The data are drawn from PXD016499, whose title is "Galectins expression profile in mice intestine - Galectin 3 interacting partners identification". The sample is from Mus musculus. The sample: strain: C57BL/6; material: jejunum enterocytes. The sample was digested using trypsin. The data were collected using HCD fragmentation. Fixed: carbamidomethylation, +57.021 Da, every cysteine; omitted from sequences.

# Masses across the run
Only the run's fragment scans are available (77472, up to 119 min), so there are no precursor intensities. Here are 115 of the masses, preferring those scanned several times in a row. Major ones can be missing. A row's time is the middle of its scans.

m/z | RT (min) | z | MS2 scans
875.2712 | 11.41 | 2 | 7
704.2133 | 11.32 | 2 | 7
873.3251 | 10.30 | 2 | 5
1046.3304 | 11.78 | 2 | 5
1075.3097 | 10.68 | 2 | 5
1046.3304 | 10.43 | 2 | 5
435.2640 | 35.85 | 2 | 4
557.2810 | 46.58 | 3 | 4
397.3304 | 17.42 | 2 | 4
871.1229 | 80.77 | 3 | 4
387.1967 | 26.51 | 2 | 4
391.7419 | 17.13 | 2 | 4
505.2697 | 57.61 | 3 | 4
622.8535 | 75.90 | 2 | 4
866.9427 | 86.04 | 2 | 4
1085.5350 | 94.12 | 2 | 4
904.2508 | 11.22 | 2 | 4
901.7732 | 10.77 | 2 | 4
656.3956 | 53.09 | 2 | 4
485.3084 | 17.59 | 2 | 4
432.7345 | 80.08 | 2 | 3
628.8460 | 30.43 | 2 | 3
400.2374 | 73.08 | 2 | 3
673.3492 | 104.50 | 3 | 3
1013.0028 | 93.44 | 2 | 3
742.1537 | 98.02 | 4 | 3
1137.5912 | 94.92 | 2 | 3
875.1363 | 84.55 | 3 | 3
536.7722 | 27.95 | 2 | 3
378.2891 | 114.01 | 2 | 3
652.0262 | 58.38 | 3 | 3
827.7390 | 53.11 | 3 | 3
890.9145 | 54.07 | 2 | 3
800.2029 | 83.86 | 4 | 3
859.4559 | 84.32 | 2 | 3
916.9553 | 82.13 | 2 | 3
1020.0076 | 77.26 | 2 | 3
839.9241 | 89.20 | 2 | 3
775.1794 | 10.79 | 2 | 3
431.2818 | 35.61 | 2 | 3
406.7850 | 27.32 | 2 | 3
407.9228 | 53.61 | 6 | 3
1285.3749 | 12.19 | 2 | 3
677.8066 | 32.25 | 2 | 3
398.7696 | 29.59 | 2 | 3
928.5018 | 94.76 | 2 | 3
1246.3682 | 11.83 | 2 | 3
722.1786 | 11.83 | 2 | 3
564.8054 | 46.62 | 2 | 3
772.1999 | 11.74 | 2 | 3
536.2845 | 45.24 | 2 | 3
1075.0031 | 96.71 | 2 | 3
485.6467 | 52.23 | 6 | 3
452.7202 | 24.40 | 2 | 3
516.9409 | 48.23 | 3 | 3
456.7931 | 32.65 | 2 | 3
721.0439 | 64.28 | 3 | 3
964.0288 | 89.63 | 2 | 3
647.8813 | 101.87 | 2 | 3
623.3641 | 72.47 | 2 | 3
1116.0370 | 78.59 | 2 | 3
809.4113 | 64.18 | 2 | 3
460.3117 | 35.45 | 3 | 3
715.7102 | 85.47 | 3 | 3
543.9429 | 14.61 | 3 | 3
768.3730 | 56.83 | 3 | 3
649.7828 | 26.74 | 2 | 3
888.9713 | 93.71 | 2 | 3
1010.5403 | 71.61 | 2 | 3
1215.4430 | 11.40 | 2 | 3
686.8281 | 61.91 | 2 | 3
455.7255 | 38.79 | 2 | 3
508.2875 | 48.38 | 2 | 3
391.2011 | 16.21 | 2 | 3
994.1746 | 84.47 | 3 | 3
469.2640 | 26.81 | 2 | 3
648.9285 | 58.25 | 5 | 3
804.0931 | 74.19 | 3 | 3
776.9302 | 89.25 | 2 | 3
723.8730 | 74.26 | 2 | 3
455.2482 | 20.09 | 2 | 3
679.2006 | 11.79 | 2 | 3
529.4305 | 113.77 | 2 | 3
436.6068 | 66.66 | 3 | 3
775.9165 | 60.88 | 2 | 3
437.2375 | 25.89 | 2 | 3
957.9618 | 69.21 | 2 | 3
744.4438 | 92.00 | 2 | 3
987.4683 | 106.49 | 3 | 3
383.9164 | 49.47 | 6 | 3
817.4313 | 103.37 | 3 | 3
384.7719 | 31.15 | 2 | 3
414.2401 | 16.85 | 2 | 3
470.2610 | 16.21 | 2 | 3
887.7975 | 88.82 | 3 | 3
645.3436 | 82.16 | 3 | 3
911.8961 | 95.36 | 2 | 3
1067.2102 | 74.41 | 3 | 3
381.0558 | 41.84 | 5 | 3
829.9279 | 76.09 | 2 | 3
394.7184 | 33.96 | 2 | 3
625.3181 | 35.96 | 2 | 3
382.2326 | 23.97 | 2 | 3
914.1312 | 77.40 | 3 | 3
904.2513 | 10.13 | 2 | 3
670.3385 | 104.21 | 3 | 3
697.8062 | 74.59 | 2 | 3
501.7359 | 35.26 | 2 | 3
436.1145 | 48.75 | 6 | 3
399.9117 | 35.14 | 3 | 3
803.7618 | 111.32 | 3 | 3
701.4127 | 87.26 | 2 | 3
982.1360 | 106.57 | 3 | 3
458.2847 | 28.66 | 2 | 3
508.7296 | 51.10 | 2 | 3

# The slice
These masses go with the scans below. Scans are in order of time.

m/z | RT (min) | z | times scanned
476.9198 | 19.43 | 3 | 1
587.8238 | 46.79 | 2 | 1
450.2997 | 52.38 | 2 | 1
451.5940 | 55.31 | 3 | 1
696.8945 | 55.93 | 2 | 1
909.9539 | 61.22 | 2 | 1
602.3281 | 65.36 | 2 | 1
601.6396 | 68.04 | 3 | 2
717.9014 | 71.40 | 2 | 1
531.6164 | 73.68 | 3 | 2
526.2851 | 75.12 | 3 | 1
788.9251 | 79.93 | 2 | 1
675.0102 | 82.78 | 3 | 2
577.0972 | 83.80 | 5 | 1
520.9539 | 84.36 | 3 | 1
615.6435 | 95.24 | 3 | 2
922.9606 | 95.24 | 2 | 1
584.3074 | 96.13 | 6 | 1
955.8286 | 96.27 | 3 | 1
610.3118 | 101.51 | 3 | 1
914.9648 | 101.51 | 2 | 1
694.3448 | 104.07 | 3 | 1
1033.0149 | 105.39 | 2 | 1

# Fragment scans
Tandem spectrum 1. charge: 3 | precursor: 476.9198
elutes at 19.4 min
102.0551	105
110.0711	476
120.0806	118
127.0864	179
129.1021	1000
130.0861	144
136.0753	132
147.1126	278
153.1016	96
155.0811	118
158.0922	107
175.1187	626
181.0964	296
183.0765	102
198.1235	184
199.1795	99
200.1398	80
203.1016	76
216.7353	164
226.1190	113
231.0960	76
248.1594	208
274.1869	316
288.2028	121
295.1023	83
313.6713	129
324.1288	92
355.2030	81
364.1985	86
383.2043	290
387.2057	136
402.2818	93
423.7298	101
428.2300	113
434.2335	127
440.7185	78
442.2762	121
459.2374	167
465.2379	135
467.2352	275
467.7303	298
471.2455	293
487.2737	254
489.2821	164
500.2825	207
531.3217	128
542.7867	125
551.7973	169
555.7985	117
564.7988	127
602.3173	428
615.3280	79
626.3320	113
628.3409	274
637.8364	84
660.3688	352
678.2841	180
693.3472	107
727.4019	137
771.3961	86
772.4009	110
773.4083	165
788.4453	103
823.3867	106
Match: [Delta:H(2)C(2)]-QATENAKEEVKR, very likely, 85%
Peaks accounted for:
* 175.12 = y1
* 402.28 = y3
* 531.32 = y4
* 660.37 = y5
* 487.27 = y8²⁺
* 551.80 = y9²⁺
* 602.32 = y10²⁺
* 637.84 = y11²⁺
* 155.08 = b1
* 226.12 = b2
* 158.09 = y1-NH3
* 542.79 = y9-H2O²⁺
* 127.09 = a1
* 198.12 = a2
* 471.25 = parent-NH3³⁺
* 102.06 = immonium E

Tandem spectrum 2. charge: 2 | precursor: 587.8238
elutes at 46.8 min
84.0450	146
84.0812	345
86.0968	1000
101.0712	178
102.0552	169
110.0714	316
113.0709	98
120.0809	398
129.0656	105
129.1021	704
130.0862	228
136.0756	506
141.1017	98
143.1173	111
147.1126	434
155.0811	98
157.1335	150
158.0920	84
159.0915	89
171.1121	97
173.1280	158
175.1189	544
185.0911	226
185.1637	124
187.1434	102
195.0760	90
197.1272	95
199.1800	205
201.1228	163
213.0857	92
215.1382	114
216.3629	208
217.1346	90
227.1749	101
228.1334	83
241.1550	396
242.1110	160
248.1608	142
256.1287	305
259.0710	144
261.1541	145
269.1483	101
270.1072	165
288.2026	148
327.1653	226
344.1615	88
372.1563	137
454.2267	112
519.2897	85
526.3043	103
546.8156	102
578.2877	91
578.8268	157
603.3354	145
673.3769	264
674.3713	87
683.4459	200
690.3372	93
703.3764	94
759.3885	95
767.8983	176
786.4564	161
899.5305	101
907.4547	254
Match: QM[Oxidation]LLFTHIR, near certain, 99%
Peaks accounted for:
* 175.12 = y1
* 288.20 = y2
* 526.30 = y4
* 673.38 = y5
* 786.46 = y6
* 899.53 = y7
* 158.09 = y1-NH3
* 259.07 = b2-NH3
* 372.16 = b3-NH3
* 101.07 = a1
* 578.83 = parent-H2O²⁺
* 84.05 = immonium Q-NH3
* 86.10 = immonium L/I
* 110.07 = immonium H
* 120.08 = immonium F

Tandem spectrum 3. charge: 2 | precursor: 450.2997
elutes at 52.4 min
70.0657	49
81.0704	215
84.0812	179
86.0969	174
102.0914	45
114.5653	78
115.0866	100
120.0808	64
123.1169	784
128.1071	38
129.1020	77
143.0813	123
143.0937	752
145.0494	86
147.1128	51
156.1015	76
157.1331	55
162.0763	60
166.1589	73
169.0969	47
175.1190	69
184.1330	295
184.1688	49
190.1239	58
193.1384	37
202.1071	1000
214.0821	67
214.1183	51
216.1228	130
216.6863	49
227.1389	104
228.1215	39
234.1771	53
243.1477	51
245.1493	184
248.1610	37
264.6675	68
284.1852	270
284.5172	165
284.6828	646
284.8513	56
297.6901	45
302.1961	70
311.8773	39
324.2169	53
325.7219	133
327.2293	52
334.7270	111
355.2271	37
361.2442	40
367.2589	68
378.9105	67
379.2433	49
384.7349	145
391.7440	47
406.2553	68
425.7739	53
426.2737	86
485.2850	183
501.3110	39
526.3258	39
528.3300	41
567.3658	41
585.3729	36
Match: AAAIIVLTK, toss-up, 40%
Peaks accounted for:
* 147.11 = y1
* 248.16 = y2
* 361.24 = y3
* 143.08 = b2
* 214.12 = b3
* 129.10 = y1-H2O
* 115.09 = a2
* 84.08 = immonium K-NH3
* 86.10 = immonium L/I

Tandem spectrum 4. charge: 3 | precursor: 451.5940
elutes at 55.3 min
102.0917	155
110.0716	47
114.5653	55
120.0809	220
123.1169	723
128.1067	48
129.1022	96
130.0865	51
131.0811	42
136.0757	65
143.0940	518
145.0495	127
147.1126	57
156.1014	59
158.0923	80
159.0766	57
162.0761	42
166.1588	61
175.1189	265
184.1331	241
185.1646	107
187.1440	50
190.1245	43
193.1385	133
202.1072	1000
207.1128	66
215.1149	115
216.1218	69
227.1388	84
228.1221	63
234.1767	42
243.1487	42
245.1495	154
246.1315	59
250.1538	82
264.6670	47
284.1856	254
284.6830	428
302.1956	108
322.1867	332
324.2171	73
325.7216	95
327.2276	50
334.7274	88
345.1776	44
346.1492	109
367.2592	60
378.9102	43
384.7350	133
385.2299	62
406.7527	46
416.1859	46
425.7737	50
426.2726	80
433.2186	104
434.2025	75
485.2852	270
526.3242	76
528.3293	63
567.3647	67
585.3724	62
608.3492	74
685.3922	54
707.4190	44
Match: VLSAAGFVFTGKR, very likely, 90%
Peaks accounted for:
* 175.12 = y1
* 608.35 = y5
* 707.42 = y6
* 158.09 = y1-NH3
* 185.16 = a2
* 120.08 = immonium F

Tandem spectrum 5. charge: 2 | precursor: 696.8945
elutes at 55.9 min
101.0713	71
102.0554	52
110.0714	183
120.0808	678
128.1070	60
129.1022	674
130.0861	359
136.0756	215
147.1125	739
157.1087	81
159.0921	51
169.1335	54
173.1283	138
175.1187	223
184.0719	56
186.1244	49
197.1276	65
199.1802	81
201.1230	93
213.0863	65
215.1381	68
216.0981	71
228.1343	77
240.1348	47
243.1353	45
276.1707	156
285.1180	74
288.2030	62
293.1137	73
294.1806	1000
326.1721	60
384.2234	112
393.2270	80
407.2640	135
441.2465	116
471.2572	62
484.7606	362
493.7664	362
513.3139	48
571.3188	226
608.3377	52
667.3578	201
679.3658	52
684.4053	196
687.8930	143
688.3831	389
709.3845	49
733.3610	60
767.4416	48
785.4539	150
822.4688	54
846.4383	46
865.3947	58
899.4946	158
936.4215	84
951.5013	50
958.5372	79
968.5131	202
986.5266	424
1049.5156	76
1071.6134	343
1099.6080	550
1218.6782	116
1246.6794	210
Match: RVSVELTNSLFK, near certain, 99%
Peaks accounted for:
* 147.11 = y1
* 294.18 = y2
* 407.26 = y3
* 608.34 = y5
* 709.38 = y6
* 822.47 = y7
* 951.50 = y8
* 571.32 = b5
* 684.41 = b6
* 785.45 = b7
* 393.23 = b7²⁺
* 899.49 = b8
* 986.53 = b9
* 493.77 = b9²⁺
* 1099.61 = b10
* 1246.68 = b11
* 129.10 = y1-H2O
* 130.09 = y1-NH3
* 276.17 = y2-H2O
* 1218.68 = y11-H2O
* 767.44 = b7-H2O
* 384.22 = b7-H2O²⁺
* 441.25 = b8-H2O²⁺
* 968.51 = b9-H2O
* 484.76 = b9-H2O²⁺
* 1071.61 = a10
* 687.89 = parent-H2O²⁺
* 688.38 = parent-NH3²⁺
* 173.13 = internal SL-CO
* 197.13 = internal LT-H2O
* 201.12 = internal SL
* 215.14 = internal LT
* 216.10 = internal TN
* 243.14 = internal EL
* 102.06 = immonium E
* 120.08 = immonium F

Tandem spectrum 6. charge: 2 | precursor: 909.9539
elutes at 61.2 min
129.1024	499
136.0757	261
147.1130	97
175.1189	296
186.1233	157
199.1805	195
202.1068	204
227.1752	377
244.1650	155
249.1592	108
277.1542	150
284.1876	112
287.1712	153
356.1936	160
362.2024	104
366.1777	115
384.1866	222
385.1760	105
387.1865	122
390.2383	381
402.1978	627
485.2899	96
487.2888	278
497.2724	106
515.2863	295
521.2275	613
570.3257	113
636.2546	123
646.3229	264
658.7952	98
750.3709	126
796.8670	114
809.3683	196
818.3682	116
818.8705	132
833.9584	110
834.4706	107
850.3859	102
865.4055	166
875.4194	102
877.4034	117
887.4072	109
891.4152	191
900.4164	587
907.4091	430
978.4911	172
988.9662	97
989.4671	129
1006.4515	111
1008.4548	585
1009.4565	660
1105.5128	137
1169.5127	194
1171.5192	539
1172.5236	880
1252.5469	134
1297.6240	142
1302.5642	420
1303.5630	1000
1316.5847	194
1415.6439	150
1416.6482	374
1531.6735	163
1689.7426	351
Match: ILYLFYEDM[Oxidation]KENPK, very likely, 90%
Peaks accounted for:
* 147.11 = y1
* 244.17 = y2
* 877.40 = y7
* 1006.45 = y8
* 1169.51 = y9
* 1316.58 = y10
* 658.80 = y10²⁺
* 796.87 = y12²⁺
* 227.18 = b2
* 390.24 = b3
* 129.10 = y1-H2O
* 1105.51 = y9-CH4SO
* 199.18 = a2
* 136.08 = immonium Y

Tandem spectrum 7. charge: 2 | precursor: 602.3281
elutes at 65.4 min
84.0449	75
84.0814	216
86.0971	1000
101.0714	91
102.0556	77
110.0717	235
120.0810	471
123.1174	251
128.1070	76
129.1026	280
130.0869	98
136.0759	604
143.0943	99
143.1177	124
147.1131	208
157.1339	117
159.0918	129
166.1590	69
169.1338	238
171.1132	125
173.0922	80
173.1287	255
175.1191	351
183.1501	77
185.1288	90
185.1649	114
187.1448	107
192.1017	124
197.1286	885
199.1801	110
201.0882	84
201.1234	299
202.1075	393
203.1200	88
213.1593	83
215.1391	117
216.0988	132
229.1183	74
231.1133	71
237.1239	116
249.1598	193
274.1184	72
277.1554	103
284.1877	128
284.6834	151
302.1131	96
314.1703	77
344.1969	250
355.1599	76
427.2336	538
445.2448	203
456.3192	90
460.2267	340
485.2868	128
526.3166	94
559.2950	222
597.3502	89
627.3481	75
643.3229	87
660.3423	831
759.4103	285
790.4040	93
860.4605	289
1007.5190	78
Match: [Delta:H(2)C(2)]-LGFTVTVGNNR, very likely, 90%
Peaks accounted for:
* 175.12 = y1
* 460.23 = y4
* 559.30 = y5
* 660.34 = y6
* 759.41 = y7
* 860.46 = y8
* 1007.52 = y9
* 197.13 = b2
* 344.20 = b3
* 445.24 = b4
* 427.23 = b4-H2O
* 627.35 = b6-H2O
* 169.13 = a2
* 173.13 = internal TV-CO
* 201.12 = internal TV
* 86.10 = immonium L/I
* 120.08 = immonium F

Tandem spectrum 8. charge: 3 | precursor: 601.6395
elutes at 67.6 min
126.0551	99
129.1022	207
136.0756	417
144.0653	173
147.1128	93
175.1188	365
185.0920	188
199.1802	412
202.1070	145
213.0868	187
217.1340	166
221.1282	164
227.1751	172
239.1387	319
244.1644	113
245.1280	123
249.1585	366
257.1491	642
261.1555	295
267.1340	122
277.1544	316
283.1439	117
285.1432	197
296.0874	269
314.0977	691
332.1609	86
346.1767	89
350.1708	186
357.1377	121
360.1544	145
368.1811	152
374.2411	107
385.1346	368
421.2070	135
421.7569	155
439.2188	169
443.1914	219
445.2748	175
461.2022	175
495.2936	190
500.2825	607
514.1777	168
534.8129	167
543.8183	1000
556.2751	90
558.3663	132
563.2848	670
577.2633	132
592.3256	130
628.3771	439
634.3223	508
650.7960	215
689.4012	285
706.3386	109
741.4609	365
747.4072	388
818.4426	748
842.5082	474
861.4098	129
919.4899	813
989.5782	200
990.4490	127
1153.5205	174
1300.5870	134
Against scan 6, this peptide measures about 16.00 Da lighter. Recurring here: that scan's b2, y1 and y2. Moved by the same mass, divided by the ion's charge: that scan's y7 to 861.41, y8 to 990.45, y9 to 1153.52, y10 to 1300.59, y10²⁺ to 650.80.
Match: ILYLFYEDMKENPK, very likely, 90%
Peaks accounted for:
* 147.11 = y1
* 244.16 = y2
* 861.41 = y7
* 990.45 = y8
* 1153.52 = y9
* 577.26 = y9²⁺
* 1300.59 = y10
* 650.80 = y10²⁺
* 227.18 = b2
* 129.10 = y1-H2O
* 199.18 = a2
* 136.08 = immonium Y

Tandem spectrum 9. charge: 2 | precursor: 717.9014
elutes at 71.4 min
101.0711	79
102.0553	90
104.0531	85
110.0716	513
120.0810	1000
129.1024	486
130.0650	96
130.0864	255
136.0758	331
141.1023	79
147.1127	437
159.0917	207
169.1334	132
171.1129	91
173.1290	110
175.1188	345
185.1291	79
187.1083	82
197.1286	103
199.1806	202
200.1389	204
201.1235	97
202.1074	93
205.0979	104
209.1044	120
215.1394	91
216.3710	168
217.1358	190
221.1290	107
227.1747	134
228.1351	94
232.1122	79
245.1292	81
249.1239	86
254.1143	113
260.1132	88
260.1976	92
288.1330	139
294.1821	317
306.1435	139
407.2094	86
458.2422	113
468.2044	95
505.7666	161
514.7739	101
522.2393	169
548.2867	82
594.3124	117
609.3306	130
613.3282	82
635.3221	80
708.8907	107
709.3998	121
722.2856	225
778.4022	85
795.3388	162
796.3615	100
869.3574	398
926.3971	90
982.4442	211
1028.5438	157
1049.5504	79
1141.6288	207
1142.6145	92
Match: [Acetyl]-RVSVELTNSLFK, long shot, 30%
Peaks accounted for:
* 147.11 = y1
* 294.18 = y2
* 709.40 = y6
* 613.33 = b5
* 1028.54 = b9
* 514.77 = b9²⁺
* 1141.63 = b10
* 129.10 = y1-H2O
* 130.09 = y1-NH3
* 505.77 = b9-H2O²⁺
* 708.89 = parent-H2O²⁺
* 102.06 = immonium E
* 120.08 = immonium F

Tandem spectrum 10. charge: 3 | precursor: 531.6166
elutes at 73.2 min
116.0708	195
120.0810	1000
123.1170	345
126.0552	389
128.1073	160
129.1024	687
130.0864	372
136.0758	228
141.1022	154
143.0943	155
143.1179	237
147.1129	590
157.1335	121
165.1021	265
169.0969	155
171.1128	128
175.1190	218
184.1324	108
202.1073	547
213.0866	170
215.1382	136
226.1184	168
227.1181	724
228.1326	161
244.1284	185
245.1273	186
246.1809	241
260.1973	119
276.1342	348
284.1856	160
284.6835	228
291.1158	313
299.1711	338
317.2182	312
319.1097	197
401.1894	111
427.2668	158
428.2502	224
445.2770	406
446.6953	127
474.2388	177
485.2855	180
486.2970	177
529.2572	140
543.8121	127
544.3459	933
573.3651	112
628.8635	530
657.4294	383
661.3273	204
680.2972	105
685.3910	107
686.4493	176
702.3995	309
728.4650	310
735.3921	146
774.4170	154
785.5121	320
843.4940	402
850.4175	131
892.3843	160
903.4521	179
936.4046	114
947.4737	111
Match: [Acetyl]-M[Oxidation]FGIDKDAIVQAVK, very likely, 90%
Peaks accounted for:
* 147.11 = y1
* 246.18 = y2
* 317.22 = y3
* 445.28 = y4
* 544.35 = y5
* 657.43 = y6
* 728.47 = y7
* 843.49 = y8
* 486.30 = y9²⁺
* 543.81 = y10²⁺
* 628.86 = y12²⁺
* 702.40 = y13²⁺
* 936.40 = b8
* 129.10 = y1-H2O
* 130.09 = y1-NH3
* 427.27 = y4-H2O
* 428.25 = y4-NH3
* 319.11 = b2-H2O
* 299.17 = internal VQA
* 120.08 = immonium F

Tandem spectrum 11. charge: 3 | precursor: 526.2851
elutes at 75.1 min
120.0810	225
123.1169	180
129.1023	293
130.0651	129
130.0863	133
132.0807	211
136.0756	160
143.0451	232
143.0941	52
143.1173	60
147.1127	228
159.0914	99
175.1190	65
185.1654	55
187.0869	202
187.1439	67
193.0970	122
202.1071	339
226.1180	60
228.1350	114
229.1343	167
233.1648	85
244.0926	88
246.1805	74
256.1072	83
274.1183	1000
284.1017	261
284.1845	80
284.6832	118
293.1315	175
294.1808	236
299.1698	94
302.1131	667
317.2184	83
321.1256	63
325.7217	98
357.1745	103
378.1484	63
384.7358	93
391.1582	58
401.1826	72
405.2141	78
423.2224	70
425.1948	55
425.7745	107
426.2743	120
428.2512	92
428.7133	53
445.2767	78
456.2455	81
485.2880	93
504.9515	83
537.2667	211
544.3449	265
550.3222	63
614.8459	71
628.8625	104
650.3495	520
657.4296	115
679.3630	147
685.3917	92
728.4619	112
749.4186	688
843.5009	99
Relative to scan 10, the neutral mass is about 15.99 Da lighter. Shared peaks include scan 10's y2, y3, y4, y5, y6, y7, y8 and y12²⁺.
Match: [Acetyl]-MFGIDKDAIVQAVK, very likely, 85%
Peaks accounted for:
* 147.11 = y1
* 246.18 = y2
* 317.22 = y3
* 445.28 = y4
* 544.34 = y5
* 657.43 = y6
* 728.46 = y7
* 843.50 = y8
* 628.86 = y12²⁺
* 321.13 = b2
* 378.15 = b3
* 425.19 = b7²⁺
* 129.10 = y1-H2O
* 130.09 = y1-NH3
* 428.25 = y4-NH3
* 293.13 = a2
* 120.08 = immonium F

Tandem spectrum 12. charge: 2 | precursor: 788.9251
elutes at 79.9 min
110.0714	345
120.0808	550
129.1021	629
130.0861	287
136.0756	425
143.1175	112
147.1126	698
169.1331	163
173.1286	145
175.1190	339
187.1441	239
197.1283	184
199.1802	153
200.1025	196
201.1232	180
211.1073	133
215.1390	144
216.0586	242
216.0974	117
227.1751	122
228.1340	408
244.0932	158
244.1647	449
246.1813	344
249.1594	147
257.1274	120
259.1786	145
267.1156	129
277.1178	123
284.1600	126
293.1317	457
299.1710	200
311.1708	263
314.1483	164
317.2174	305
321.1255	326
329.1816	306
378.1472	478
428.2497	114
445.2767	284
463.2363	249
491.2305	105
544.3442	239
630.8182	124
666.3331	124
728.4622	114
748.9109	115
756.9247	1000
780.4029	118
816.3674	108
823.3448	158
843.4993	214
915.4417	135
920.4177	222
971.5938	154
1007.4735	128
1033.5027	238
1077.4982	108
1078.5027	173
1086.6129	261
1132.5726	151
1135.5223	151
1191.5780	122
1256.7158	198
Against scan 10, this peptide measures about 15.99 Da lighter. Recurring here: that scan's y1, y2, y3, y4, y5, y7 and y8. Shifted by that mass: scan 10's b8 to 920.42.
Match: [Delta:H(2)C(2)]-M[Oxidation]FGIDKDAIVQAVK, very likely, 85%
Peaks accounted for:
* 147.11 = y1
* 246.18 = y2
* 317.22 = y3
* 445.28 = y4
* 544.34 = y5
* 728.46 = y7
* 843.50 = y8
* 971.59 = y9
* 1086.61 = y10
* 1256.72 = y12
* 321.13 = b2
* 378.15 = b3
* 491.23 = b4
* 920.42 = b8
* 1033.50 = b9
* 1132.57 = b10
* 630.82 = b11²⁺
* 666.33 = b12²⁺
* 129.10 = y1-H2O
* 130.09 = y1-NH3
* 428.25 = y4-NH3
* 257.13 = b2-CH4SO
* 314.15 = b3-CH4SO
* 293.13 = a2
* 463.24 = a4
* 756.92 = parent-CH4SO²⁺
* 780.40 = parent-NH3²⁺
* 200.10 = internal QA
* 228.13 = internal VQ
* 299.17 = internal VQA
* 120.08 = immonium F

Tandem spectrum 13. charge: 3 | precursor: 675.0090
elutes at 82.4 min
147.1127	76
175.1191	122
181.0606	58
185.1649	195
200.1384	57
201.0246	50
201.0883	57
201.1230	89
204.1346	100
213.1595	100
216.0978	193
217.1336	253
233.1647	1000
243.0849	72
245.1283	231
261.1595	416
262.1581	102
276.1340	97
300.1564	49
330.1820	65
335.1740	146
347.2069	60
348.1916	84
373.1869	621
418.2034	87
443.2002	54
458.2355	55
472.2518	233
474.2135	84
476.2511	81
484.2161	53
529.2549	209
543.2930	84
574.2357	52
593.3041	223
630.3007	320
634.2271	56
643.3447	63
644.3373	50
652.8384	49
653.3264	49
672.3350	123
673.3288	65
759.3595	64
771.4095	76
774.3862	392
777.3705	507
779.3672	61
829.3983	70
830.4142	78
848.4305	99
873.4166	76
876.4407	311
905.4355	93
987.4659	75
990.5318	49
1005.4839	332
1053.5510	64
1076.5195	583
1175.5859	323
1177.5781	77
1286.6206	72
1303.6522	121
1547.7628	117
Match: FLSQPFQVAEVFTGHMGK, near certain, 99%
Peaks accounted for:
* 147.11 = y1
* 204.13 = y2
* 335.17 = y3
* 529.25 = y5
* 630.30 = y6
* 777.37 = y7
* 876.44 = y8
* 1005.48 = y9
* 1076.52 = y10
* 1175.59 = y11
* 1303.65 = y12
* 1547.76 = y14
* 774.39 = y14²⁺
* 261.16 = b2
* 348.19 = b3
* 476.25 = b4
* 848.43 = b7
* 759.36 = y7-H2O
* 987.47 = y9-H2O
* 1286.62 = y12-NH3
* 873.42 = y16-NH3²⁺
* 330.18 = b3-H2O
* 458.24 = b4-H2O
* 830.41 = b7-H2O
* 233.16 = a2
* 201.09 = internal AE
* 201.12 = internal LS
* 216.10 = internal SQ
* 217.13 = internal PF-CO
* 245.13 = internal PF
* 276.13 = internal FQ
* 300.16 = internal VAE
* 373.19 = internal QPF
* 443.20 = internal FTGH
* 472.25 = internal PFQV
* 543.29 = internal PFQVA
* 672.34 = internal PFQVAE

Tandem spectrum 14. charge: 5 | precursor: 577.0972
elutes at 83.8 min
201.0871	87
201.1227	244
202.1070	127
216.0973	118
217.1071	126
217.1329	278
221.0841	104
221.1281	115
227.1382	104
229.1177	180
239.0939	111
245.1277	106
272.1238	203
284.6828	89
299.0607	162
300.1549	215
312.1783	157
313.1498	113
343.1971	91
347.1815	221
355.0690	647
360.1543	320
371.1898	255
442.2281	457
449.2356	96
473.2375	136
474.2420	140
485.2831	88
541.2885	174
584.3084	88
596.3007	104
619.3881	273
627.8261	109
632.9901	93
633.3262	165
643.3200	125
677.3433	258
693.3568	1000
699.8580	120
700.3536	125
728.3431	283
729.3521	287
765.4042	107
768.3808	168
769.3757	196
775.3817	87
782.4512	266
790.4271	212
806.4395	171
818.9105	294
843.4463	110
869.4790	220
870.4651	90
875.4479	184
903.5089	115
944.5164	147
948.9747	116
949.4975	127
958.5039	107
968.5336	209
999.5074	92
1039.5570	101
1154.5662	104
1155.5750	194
Match: AAEVAVQSGATFITHLFNAM[Oxidation]LPFHHR, near certain, 99%
Peaks accounted for:
* 312.18 = y2
* 449.24 = y3
* 596.30 = y4
* 693.36 = y5
* 347.18 = y5²⁺
* 806.44 = y6
* 643.32 = y10²⁺
* 699.86 = y11²⁺
* 768.38 = y12²⁺
* 818.91 = y13²⁺
* 875.45 = y14²⁺
* 948.97 = y15²⁺
* 632.99 = y15³⁺
* 999.51 = y16²⁺
* 272.12 = b3
* 371.19 = b4
* 442.23 = b5
* 541.29 = b6
* 843.45 = y14-CH4SO²⁺
* 343.20 = a4
* 216.10 = internal SGA
* 300.15 = internal AEV
* 633.33 = y15³⁺ 13C
* 700.35 = y11²⁺ 13C

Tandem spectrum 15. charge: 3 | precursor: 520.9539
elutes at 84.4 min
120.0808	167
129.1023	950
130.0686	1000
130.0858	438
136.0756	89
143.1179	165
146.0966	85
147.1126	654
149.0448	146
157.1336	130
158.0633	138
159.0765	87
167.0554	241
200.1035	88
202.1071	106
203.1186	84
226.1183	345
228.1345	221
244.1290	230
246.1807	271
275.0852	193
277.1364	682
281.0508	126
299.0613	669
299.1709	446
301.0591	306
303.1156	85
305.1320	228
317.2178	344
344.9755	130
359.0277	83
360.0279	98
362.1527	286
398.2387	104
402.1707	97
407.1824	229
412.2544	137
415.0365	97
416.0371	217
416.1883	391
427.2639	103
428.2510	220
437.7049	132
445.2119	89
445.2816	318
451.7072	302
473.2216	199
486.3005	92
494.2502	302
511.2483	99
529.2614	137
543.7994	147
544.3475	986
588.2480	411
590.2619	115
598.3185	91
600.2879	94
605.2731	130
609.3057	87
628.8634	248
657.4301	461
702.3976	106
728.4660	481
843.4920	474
Relative to scan 12, this peptide measures about 16.00 Da lighter. The peaks in common include scan 12's y1, y2, y3, y5, y7 and y8. Moved by the same mass: that scan's b2 to 305.13, b3 to 362.15.
Match: [Delta:H(2)C(2)]-MFGIDKDAIVQAVK, very likely, 90%
Peaks accounted for:
* 147.11 = y1
* 246.18 = y2
* 317.22 = y3
* 544.35 = y5
* 657.43 = y6
* 728.47 = y7
* 843.49 = y8
* 486.30 = y9²⁺
* 628.86 = y12²⁺
* 702.40 = y13²⁺
* 158.06 = b1
* 305.13 = b2
* 362.15 = b3
* 590.26 = b5
* 129.10 = y1-H2O
* 130.09 = y1-NH3
* 427.26 = y4-H2O
* 428.25 = y4-NH3
* 130.07 = a1
* 277.14 = a2
* 200.10 = internal QA
* 228.13 = internal VQ
* 244.13 = internal DK
* 299.17 = internal VQA
* 398.24 = internal VQAV
* 412.25 = internal AIVQ
* 120.08 = immonium F

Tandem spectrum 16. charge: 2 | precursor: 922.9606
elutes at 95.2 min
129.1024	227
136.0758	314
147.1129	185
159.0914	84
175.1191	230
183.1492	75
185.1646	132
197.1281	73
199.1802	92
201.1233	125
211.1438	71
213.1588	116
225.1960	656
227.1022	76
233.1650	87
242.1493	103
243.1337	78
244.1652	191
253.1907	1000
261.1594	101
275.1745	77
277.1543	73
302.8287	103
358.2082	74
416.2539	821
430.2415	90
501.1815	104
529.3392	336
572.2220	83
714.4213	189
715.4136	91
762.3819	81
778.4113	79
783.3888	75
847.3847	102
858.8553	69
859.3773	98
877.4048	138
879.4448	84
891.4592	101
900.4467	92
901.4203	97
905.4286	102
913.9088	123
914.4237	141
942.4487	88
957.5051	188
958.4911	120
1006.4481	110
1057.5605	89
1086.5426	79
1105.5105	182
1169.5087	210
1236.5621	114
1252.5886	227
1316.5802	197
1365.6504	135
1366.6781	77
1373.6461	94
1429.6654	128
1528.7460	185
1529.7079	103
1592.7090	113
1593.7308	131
Compared with scan 6, this peptide measures about 26.01 Da heavier. Shared peaks include that scan's y1, y2, y7, y8, y9 and y10. Shifted by that mass: that scan's b2 to 253.19, b3 to 416.25.
Match: [Delta:H(2)C(2)]-ILYLFYEDM[Oxidation]KENPK, very likely, 85%
Peaks accounted for:
* 147.11 = y1
* 244.17 = y2
* 358.21 = y3
* 762.38 = y6
* 877.40 = y7
* 1006.45 = y8
* 1169.51 = y9
* 1316.58 = y10
* 1429.67 = y11
* 253.19 = b2
* 416.25 = b3
* 529.34 = b4
* 129.10 = y1-H2O
* 942.45 = y8-CH4SO
* 1105.51 = y9-CH4SO
* 1252.59 = y10-CH4SO
* 225.20 = a2
* 233.17 = internal LF-CO
* 261.16 = internal LF
* 277.15 = internal LY
* 136.08 = immonium Y

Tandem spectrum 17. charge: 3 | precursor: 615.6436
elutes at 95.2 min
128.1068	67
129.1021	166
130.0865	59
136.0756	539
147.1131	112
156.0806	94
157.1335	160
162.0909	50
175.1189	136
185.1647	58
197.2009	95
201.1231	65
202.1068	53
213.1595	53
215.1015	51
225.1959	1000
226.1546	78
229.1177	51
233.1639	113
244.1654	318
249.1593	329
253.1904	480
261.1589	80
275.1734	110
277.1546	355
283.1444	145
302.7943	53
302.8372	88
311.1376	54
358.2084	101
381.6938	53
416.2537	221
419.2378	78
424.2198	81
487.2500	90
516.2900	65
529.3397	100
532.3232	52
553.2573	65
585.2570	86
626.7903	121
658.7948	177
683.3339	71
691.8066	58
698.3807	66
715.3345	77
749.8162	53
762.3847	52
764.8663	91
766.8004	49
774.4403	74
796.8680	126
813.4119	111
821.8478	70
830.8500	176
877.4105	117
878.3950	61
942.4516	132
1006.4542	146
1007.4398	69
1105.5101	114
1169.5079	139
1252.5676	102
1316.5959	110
Same neutral mass as scan 16, in a different charge state and at about the same time. Shared peaks include scan 16's y1, y2, y3, y6, y7, y8, y9 and y10.
Match: [Delta:H(2)C(2)]-ILYLFYEDM[Oxidation]KENPK, likely, 80%
Peaks accounted for:
* 147.11 = y1
* 244.17 = y2
* 358.21 = y3
* 487.25 = y4
* 762.38 = y6
* 381.69 = y6²⁺
* 877.41 = y7
* 1006.45 = y8
* 1169.51 = y9
* 585.26 = y9²⁺
* 1316.60 = y10
* 658.79 = y10²⁺
* 715.33 = y11²⁺
* 796.87 = y12²⁺
* 253.19 = b2
* 416.25 = b3
* 529.34 = b4
* 129.10 = y1-H2O
* 130.09 = y1-NH3
* 226.15 = y2-H2O
* 698.38 = y6-CH4SO
* 813.41 = y7-CH4SO
* 942.45 = y8-CH4SO
* 1105.51 = y9-CH4SO
* 553.26 = y9-CH4SO²⁺
* 683.33 = y11-CH4SO²⁺
* 764.87 = y12-CH4SO²⁺
* 225.20 = a2
* 233.16 = internal LF-CO
* 249.16 = internal LY-CO
* 261.16 = internal LF
* 277.15 = internal LY
* 283.14 = internal FY-CO
* 311.14 = internal FY
* 424.22 = internal YLF
* 136.08 = immonium Y

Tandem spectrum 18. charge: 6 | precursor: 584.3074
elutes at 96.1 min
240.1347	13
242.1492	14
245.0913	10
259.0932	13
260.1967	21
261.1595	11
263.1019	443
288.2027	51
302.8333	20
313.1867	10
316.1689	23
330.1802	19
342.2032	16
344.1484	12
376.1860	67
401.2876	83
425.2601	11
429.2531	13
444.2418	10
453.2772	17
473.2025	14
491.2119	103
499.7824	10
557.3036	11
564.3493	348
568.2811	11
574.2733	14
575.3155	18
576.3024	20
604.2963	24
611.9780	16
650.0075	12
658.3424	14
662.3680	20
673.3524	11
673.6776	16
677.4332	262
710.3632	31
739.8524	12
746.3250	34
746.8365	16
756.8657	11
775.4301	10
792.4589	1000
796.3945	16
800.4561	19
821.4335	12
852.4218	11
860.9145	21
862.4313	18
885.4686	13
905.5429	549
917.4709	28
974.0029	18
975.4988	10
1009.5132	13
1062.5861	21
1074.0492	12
Match: MALIQLGSVEEAIQALIELHNHDLGENHHLR, very likely, 90%
Peaks accounted for:
* 288.20 = y2
* 425.26 = y3
* 862.43 = y7
* 975.50 = y8
* 739.85 = y12²⁺
* 796.39 = y13²⁺
* 860.91 = y14²⁺
* 574.27 = y14³⁺
* 917.47 = y15²⁺
* 611.98 = y15³⁺
* 974.00 = y16²⁺
* 1009.51 = y17²⁺
* 673.35 = y17³⁺
* 316.17 = b3
* 429.25 = b4
* 557.30 = b5
Likely interfering peptide: DFIDIYLLR, 2+, precursor 584.32. Ions: b2 263.10, b3 376.19, y3 401.29, b4 491.21, y4 564.35, b5 604.30, y5 677.43, y6 792.46, y7 905.54

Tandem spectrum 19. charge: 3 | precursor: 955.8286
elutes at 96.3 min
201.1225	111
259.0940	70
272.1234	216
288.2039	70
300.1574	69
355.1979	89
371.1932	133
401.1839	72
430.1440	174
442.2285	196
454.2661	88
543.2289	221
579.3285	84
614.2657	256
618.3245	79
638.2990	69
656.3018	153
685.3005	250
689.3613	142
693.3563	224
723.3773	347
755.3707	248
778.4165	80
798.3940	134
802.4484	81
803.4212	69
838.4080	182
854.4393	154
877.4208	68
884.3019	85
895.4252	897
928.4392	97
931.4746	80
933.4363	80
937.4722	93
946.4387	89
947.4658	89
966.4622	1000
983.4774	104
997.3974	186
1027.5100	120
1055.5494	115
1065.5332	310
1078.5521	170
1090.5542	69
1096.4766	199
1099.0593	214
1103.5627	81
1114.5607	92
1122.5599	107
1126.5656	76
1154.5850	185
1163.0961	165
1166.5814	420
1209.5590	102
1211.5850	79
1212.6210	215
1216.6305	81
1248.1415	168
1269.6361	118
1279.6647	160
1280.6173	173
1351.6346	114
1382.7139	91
Relative to scan 14, the neutral mass is about 15.99 Da lighter. The peaks in common include that scan's b3, b4, b5 and y5.
Match: AAEVAVQSGATFITHLFNAMLPFHHR, very likely, 90%
Peaks accounted for:
* 693.36 = y5
* 937.47 = y7
* 1122.56 = y9
* 1269.64 = y10
* 1382.71 = y11
* 1055.55 = y18²⁺
* 1099.06 = y19²⁺
* 1163.10 = y20²⁺
* 1212.62 = y21²⁺
* 1248.14 = y22²⁺
* 272.12 = b3
* 371.19 = b4
* 442.23 = b5
* 1090.55 = y19-NH3²⁺
* 1154.59 = y20-NH3²⁺
* 1114.56 = b12-H2O
* 1078.55 = b21-NH3²⁺
* 300.16 = internal AEV

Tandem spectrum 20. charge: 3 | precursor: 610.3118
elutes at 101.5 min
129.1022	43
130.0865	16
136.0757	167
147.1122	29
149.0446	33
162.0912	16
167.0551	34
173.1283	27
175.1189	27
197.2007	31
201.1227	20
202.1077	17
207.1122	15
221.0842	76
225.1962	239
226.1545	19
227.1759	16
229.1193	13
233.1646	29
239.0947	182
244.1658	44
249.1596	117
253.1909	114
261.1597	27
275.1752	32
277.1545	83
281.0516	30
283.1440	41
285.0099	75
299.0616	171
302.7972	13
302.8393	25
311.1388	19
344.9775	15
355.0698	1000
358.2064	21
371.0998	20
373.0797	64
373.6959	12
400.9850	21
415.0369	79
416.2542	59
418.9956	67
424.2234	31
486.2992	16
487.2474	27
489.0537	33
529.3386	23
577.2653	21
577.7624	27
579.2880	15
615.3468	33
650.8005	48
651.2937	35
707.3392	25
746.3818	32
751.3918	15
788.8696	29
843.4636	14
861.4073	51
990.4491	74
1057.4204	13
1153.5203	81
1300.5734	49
Against scan 16, this peptide measures about 15.99 Da lighter. Shared peaks include scan 16's b2, b3, b4, y1, y2 and y3. Shifted by that mass: scan 16's y6 to 746.38, y7 to 861.41, y8 to 990.45, y9 to 1153.52, y10 to 1300.57.
Match: [Delta:H(2)C(2)]-ILYLFYEDMKENPK, very likely, 85%
Peaks accounted for:
* 147.11 = y1
* 244.17 = y2
* 358.21 = y3
* 487.25 = y4
* 615.35 = y5
* 746.38 = y6
* 373.70 = y6²⁺
* 861.41 = y7
* 990.45 = y8
* 1153.52 = y9
* 577.27 = y9²⁺
* 1300.57 = y10
* 650.80 = y10²⁺
* 707.34 = y11²⁺
* 788.87 = y12²⁺
* 253.19 = b2
* 416.25 = b3
* 529.34 = b4
* 129.10 = y1-H2O
* 130.09 = y1-NH3
* 226.15 = y2-H2O
* 225.20 = a2
* 424.22 = internal YLF
* 136.08 = immonium Y
* 577.76 = y9²⁺ 13C

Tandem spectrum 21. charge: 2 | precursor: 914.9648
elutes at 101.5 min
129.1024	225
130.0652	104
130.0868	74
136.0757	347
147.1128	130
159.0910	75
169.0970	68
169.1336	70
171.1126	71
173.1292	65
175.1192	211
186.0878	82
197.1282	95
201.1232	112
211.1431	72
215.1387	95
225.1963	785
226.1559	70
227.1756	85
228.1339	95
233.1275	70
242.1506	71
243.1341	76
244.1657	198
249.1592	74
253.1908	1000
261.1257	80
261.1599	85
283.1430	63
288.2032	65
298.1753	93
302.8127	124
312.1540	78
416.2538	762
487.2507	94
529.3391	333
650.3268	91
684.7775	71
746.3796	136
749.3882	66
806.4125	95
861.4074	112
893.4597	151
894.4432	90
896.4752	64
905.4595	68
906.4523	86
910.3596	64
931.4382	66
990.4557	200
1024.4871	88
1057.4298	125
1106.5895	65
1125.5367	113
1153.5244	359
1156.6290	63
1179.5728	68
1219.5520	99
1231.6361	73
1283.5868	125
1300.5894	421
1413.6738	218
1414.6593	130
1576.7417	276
The same neutral mass as scan 20, in a different charge state and at about the same time. The peaks in common include scan 20's y1, y2, y4, y6, y7, y8, y9 and y10.
Match: [Delta:H(2)C(2)]-ILYLFYEDMKENPK, very likely, 85%
Peaks accounted for:
* 147.11 = y1
* 244.17 = y2
* 487.25 = y4
* 746.38 = y6
* 861.41 = y7
* 990.46 = y8
* 1153.52 = y9
* 1300.59 = y10
* 1413.67 = y11
* 1576.74 = y12
* 253.19 = b2
* 416.25 = b3
* 529.34 = b4
* 129.10 = y1-H2O
* 130.09 = y1-NH3
* 226.16 = y2-H2O
* 225.20 = a2
* 906.45 = parent-NH3²⁺
* 261.16 = internal LF
* 136.08 = immonium Y

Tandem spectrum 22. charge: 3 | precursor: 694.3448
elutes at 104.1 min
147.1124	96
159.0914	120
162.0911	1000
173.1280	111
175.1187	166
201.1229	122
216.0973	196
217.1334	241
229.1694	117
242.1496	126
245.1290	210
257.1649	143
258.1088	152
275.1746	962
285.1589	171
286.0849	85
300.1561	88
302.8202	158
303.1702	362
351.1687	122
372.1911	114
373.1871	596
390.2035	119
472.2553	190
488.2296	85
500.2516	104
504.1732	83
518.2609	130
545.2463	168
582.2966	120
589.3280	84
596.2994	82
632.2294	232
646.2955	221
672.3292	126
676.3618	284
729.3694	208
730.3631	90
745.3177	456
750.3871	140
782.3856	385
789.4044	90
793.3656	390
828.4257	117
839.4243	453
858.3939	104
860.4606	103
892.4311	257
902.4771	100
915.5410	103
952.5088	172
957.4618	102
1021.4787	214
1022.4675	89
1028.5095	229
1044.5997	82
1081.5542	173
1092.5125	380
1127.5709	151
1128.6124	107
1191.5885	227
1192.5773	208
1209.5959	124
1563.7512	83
Match: [Acetyl]-FLSQPFQVAEVFTGHM[Oxidation]GK, very likely, 85%
Peaks accounted for:
* 147.11 = y1
* 351.17 = y3
* 488.23 = y4
* 545.25 = y5
* 646.30 = y6
* 793.37 = y7
* 892.43 = y8
* 1021.48 = y9
* 1092.51 = y10
* 1191.59 = y11
* 596.30 = y11²⁺
* 1563.75 = y14
* 782.39 = y14²⁺
* 303.17 = b2
* 390.20 = b3
* 518.26 = b4
* 582.30 = y6-CH4SO
* 729.37 = y7-CH4SO
* 1028.51 = y10-CH4SO
* 750.39 = y14-CH4SO²⁺
* 285.16 = b2-H2O
* 372.19 = b3-H2O
* 500.25 = b4-H2O
* 162.09 = a1
* 275.17 = a2
* 173.13 = internal LS-CO
* 201.12 = internal LS
* 216.10 = internal SQ
* 217.13 = internal PF-CO
* 245.13 = internal PF
* 300.16 = internal VAE
* 373.19 = internal QPF
* 472.26 = internal PFQV

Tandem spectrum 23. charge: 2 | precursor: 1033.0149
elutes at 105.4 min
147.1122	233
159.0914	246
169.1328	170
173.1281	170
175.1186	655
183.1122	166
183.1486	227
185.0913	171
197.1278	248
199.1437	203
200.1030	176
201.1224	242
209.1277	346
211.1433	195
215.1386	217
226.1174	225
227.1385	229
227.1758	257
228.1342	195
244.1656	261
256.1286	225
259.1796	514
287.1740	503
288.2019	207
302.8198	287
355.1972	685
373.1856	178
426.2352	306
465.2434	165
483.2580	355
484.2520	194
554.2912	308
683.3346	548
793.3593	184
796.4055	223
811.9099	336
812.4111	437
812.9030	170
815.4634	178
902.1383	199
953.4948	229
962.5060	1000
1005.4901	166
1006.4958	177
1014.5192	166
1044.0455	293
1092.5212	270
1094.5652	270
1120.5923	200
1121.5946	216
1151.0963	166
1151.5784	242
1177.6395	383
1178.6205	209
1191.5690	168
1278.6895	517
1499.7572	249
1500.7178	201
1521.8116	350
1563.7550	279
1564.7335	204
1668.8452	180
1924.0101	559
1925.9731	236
Match: [Delta:H(2)C(2)]-FLSQPFQVAEVFTGHM[Oxidation]GK, long shot, 35%
Peaks accounted for:
* 147.11 = y1
* 793.36 = y7
* 1092.52 = y10
* 1191.57 = y11
* 1563.76 = y14
* 287.17 = b2
* 1499.76 = y14-CH4SO
* 484.25 = b4-H2O
* 259.18 = a2

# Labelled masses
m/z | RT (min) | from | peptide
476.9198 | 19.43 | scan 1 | [Delta:H(2)C(2)]-QATENAKEEVKR
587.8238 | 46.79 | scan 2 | QM[Oxidation]LLFTHIR
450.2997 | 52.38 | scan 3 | AAAIIVLTK (only a guess)
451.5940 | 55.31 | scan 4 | VLSAAGFVFTGKR
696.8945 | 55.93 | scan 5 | RVSVELTNSLFK
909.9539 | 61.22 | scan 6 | ILYLFYEDM[Oxidation]KENPK
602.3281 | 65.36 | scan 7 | [Delta:H(2)C(2)]-LGFTVTVGNNR
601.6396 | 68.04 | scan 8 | ILYLFYEDMKENPK
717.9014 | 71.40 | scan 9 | [Acetyl]-RVSVELTNSLFK (only a guess)
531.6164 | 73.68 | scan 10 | [Acetyl]-M[Oxidation]FGIDKDAIVQAVK
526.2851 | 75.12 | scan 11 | [Acetyl]-MFGIDKDAIVQAVK
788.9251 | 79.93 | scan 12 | [Delta:H(2)C(2)]-M[Oxidation]FGIDKDAIVQAVK
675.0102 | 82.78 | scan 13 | FLSQPFQVAEVFTGHMGK
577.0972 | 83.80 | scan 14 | AAEVAVQSGATFITHLFNAM[Oxidation]LPFHHR
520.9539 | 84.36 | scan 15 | [Delta:H(2)C(2)]-MFGIDKDAIVQAVK
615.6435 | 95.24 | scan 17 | [Delta:H(2)C(2)]-ILYLFYEDM[Oxidation]KENPK (uncertain)
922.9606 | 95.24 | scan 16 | [Delta:H(2)C(2)]-ILYLFYEDM[Oxidation]KENPK
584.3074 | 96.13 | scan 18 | MALIQLGSVEEAIQALIELHNHDLGENHHLR
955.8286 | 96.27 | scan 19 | AAEVAVQSGATFITHLFNAMLPFHHR
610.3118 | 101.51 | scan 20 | [Delta:H(2)C(2)]-ILYLFYEDMKENPK
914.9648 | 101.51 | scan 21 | [Delta:H(2)C(2)]-ILYLFYEDMKENPK
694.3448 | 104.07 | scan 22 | [Acetyl]-FLSQPFQVAEVFTGHM[Oxidation]GK
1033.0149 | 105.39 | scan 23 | [Delta:H(2)C(2)]-FLSQPFQVAEVFTGHM[Oxidation]GK (only a guess)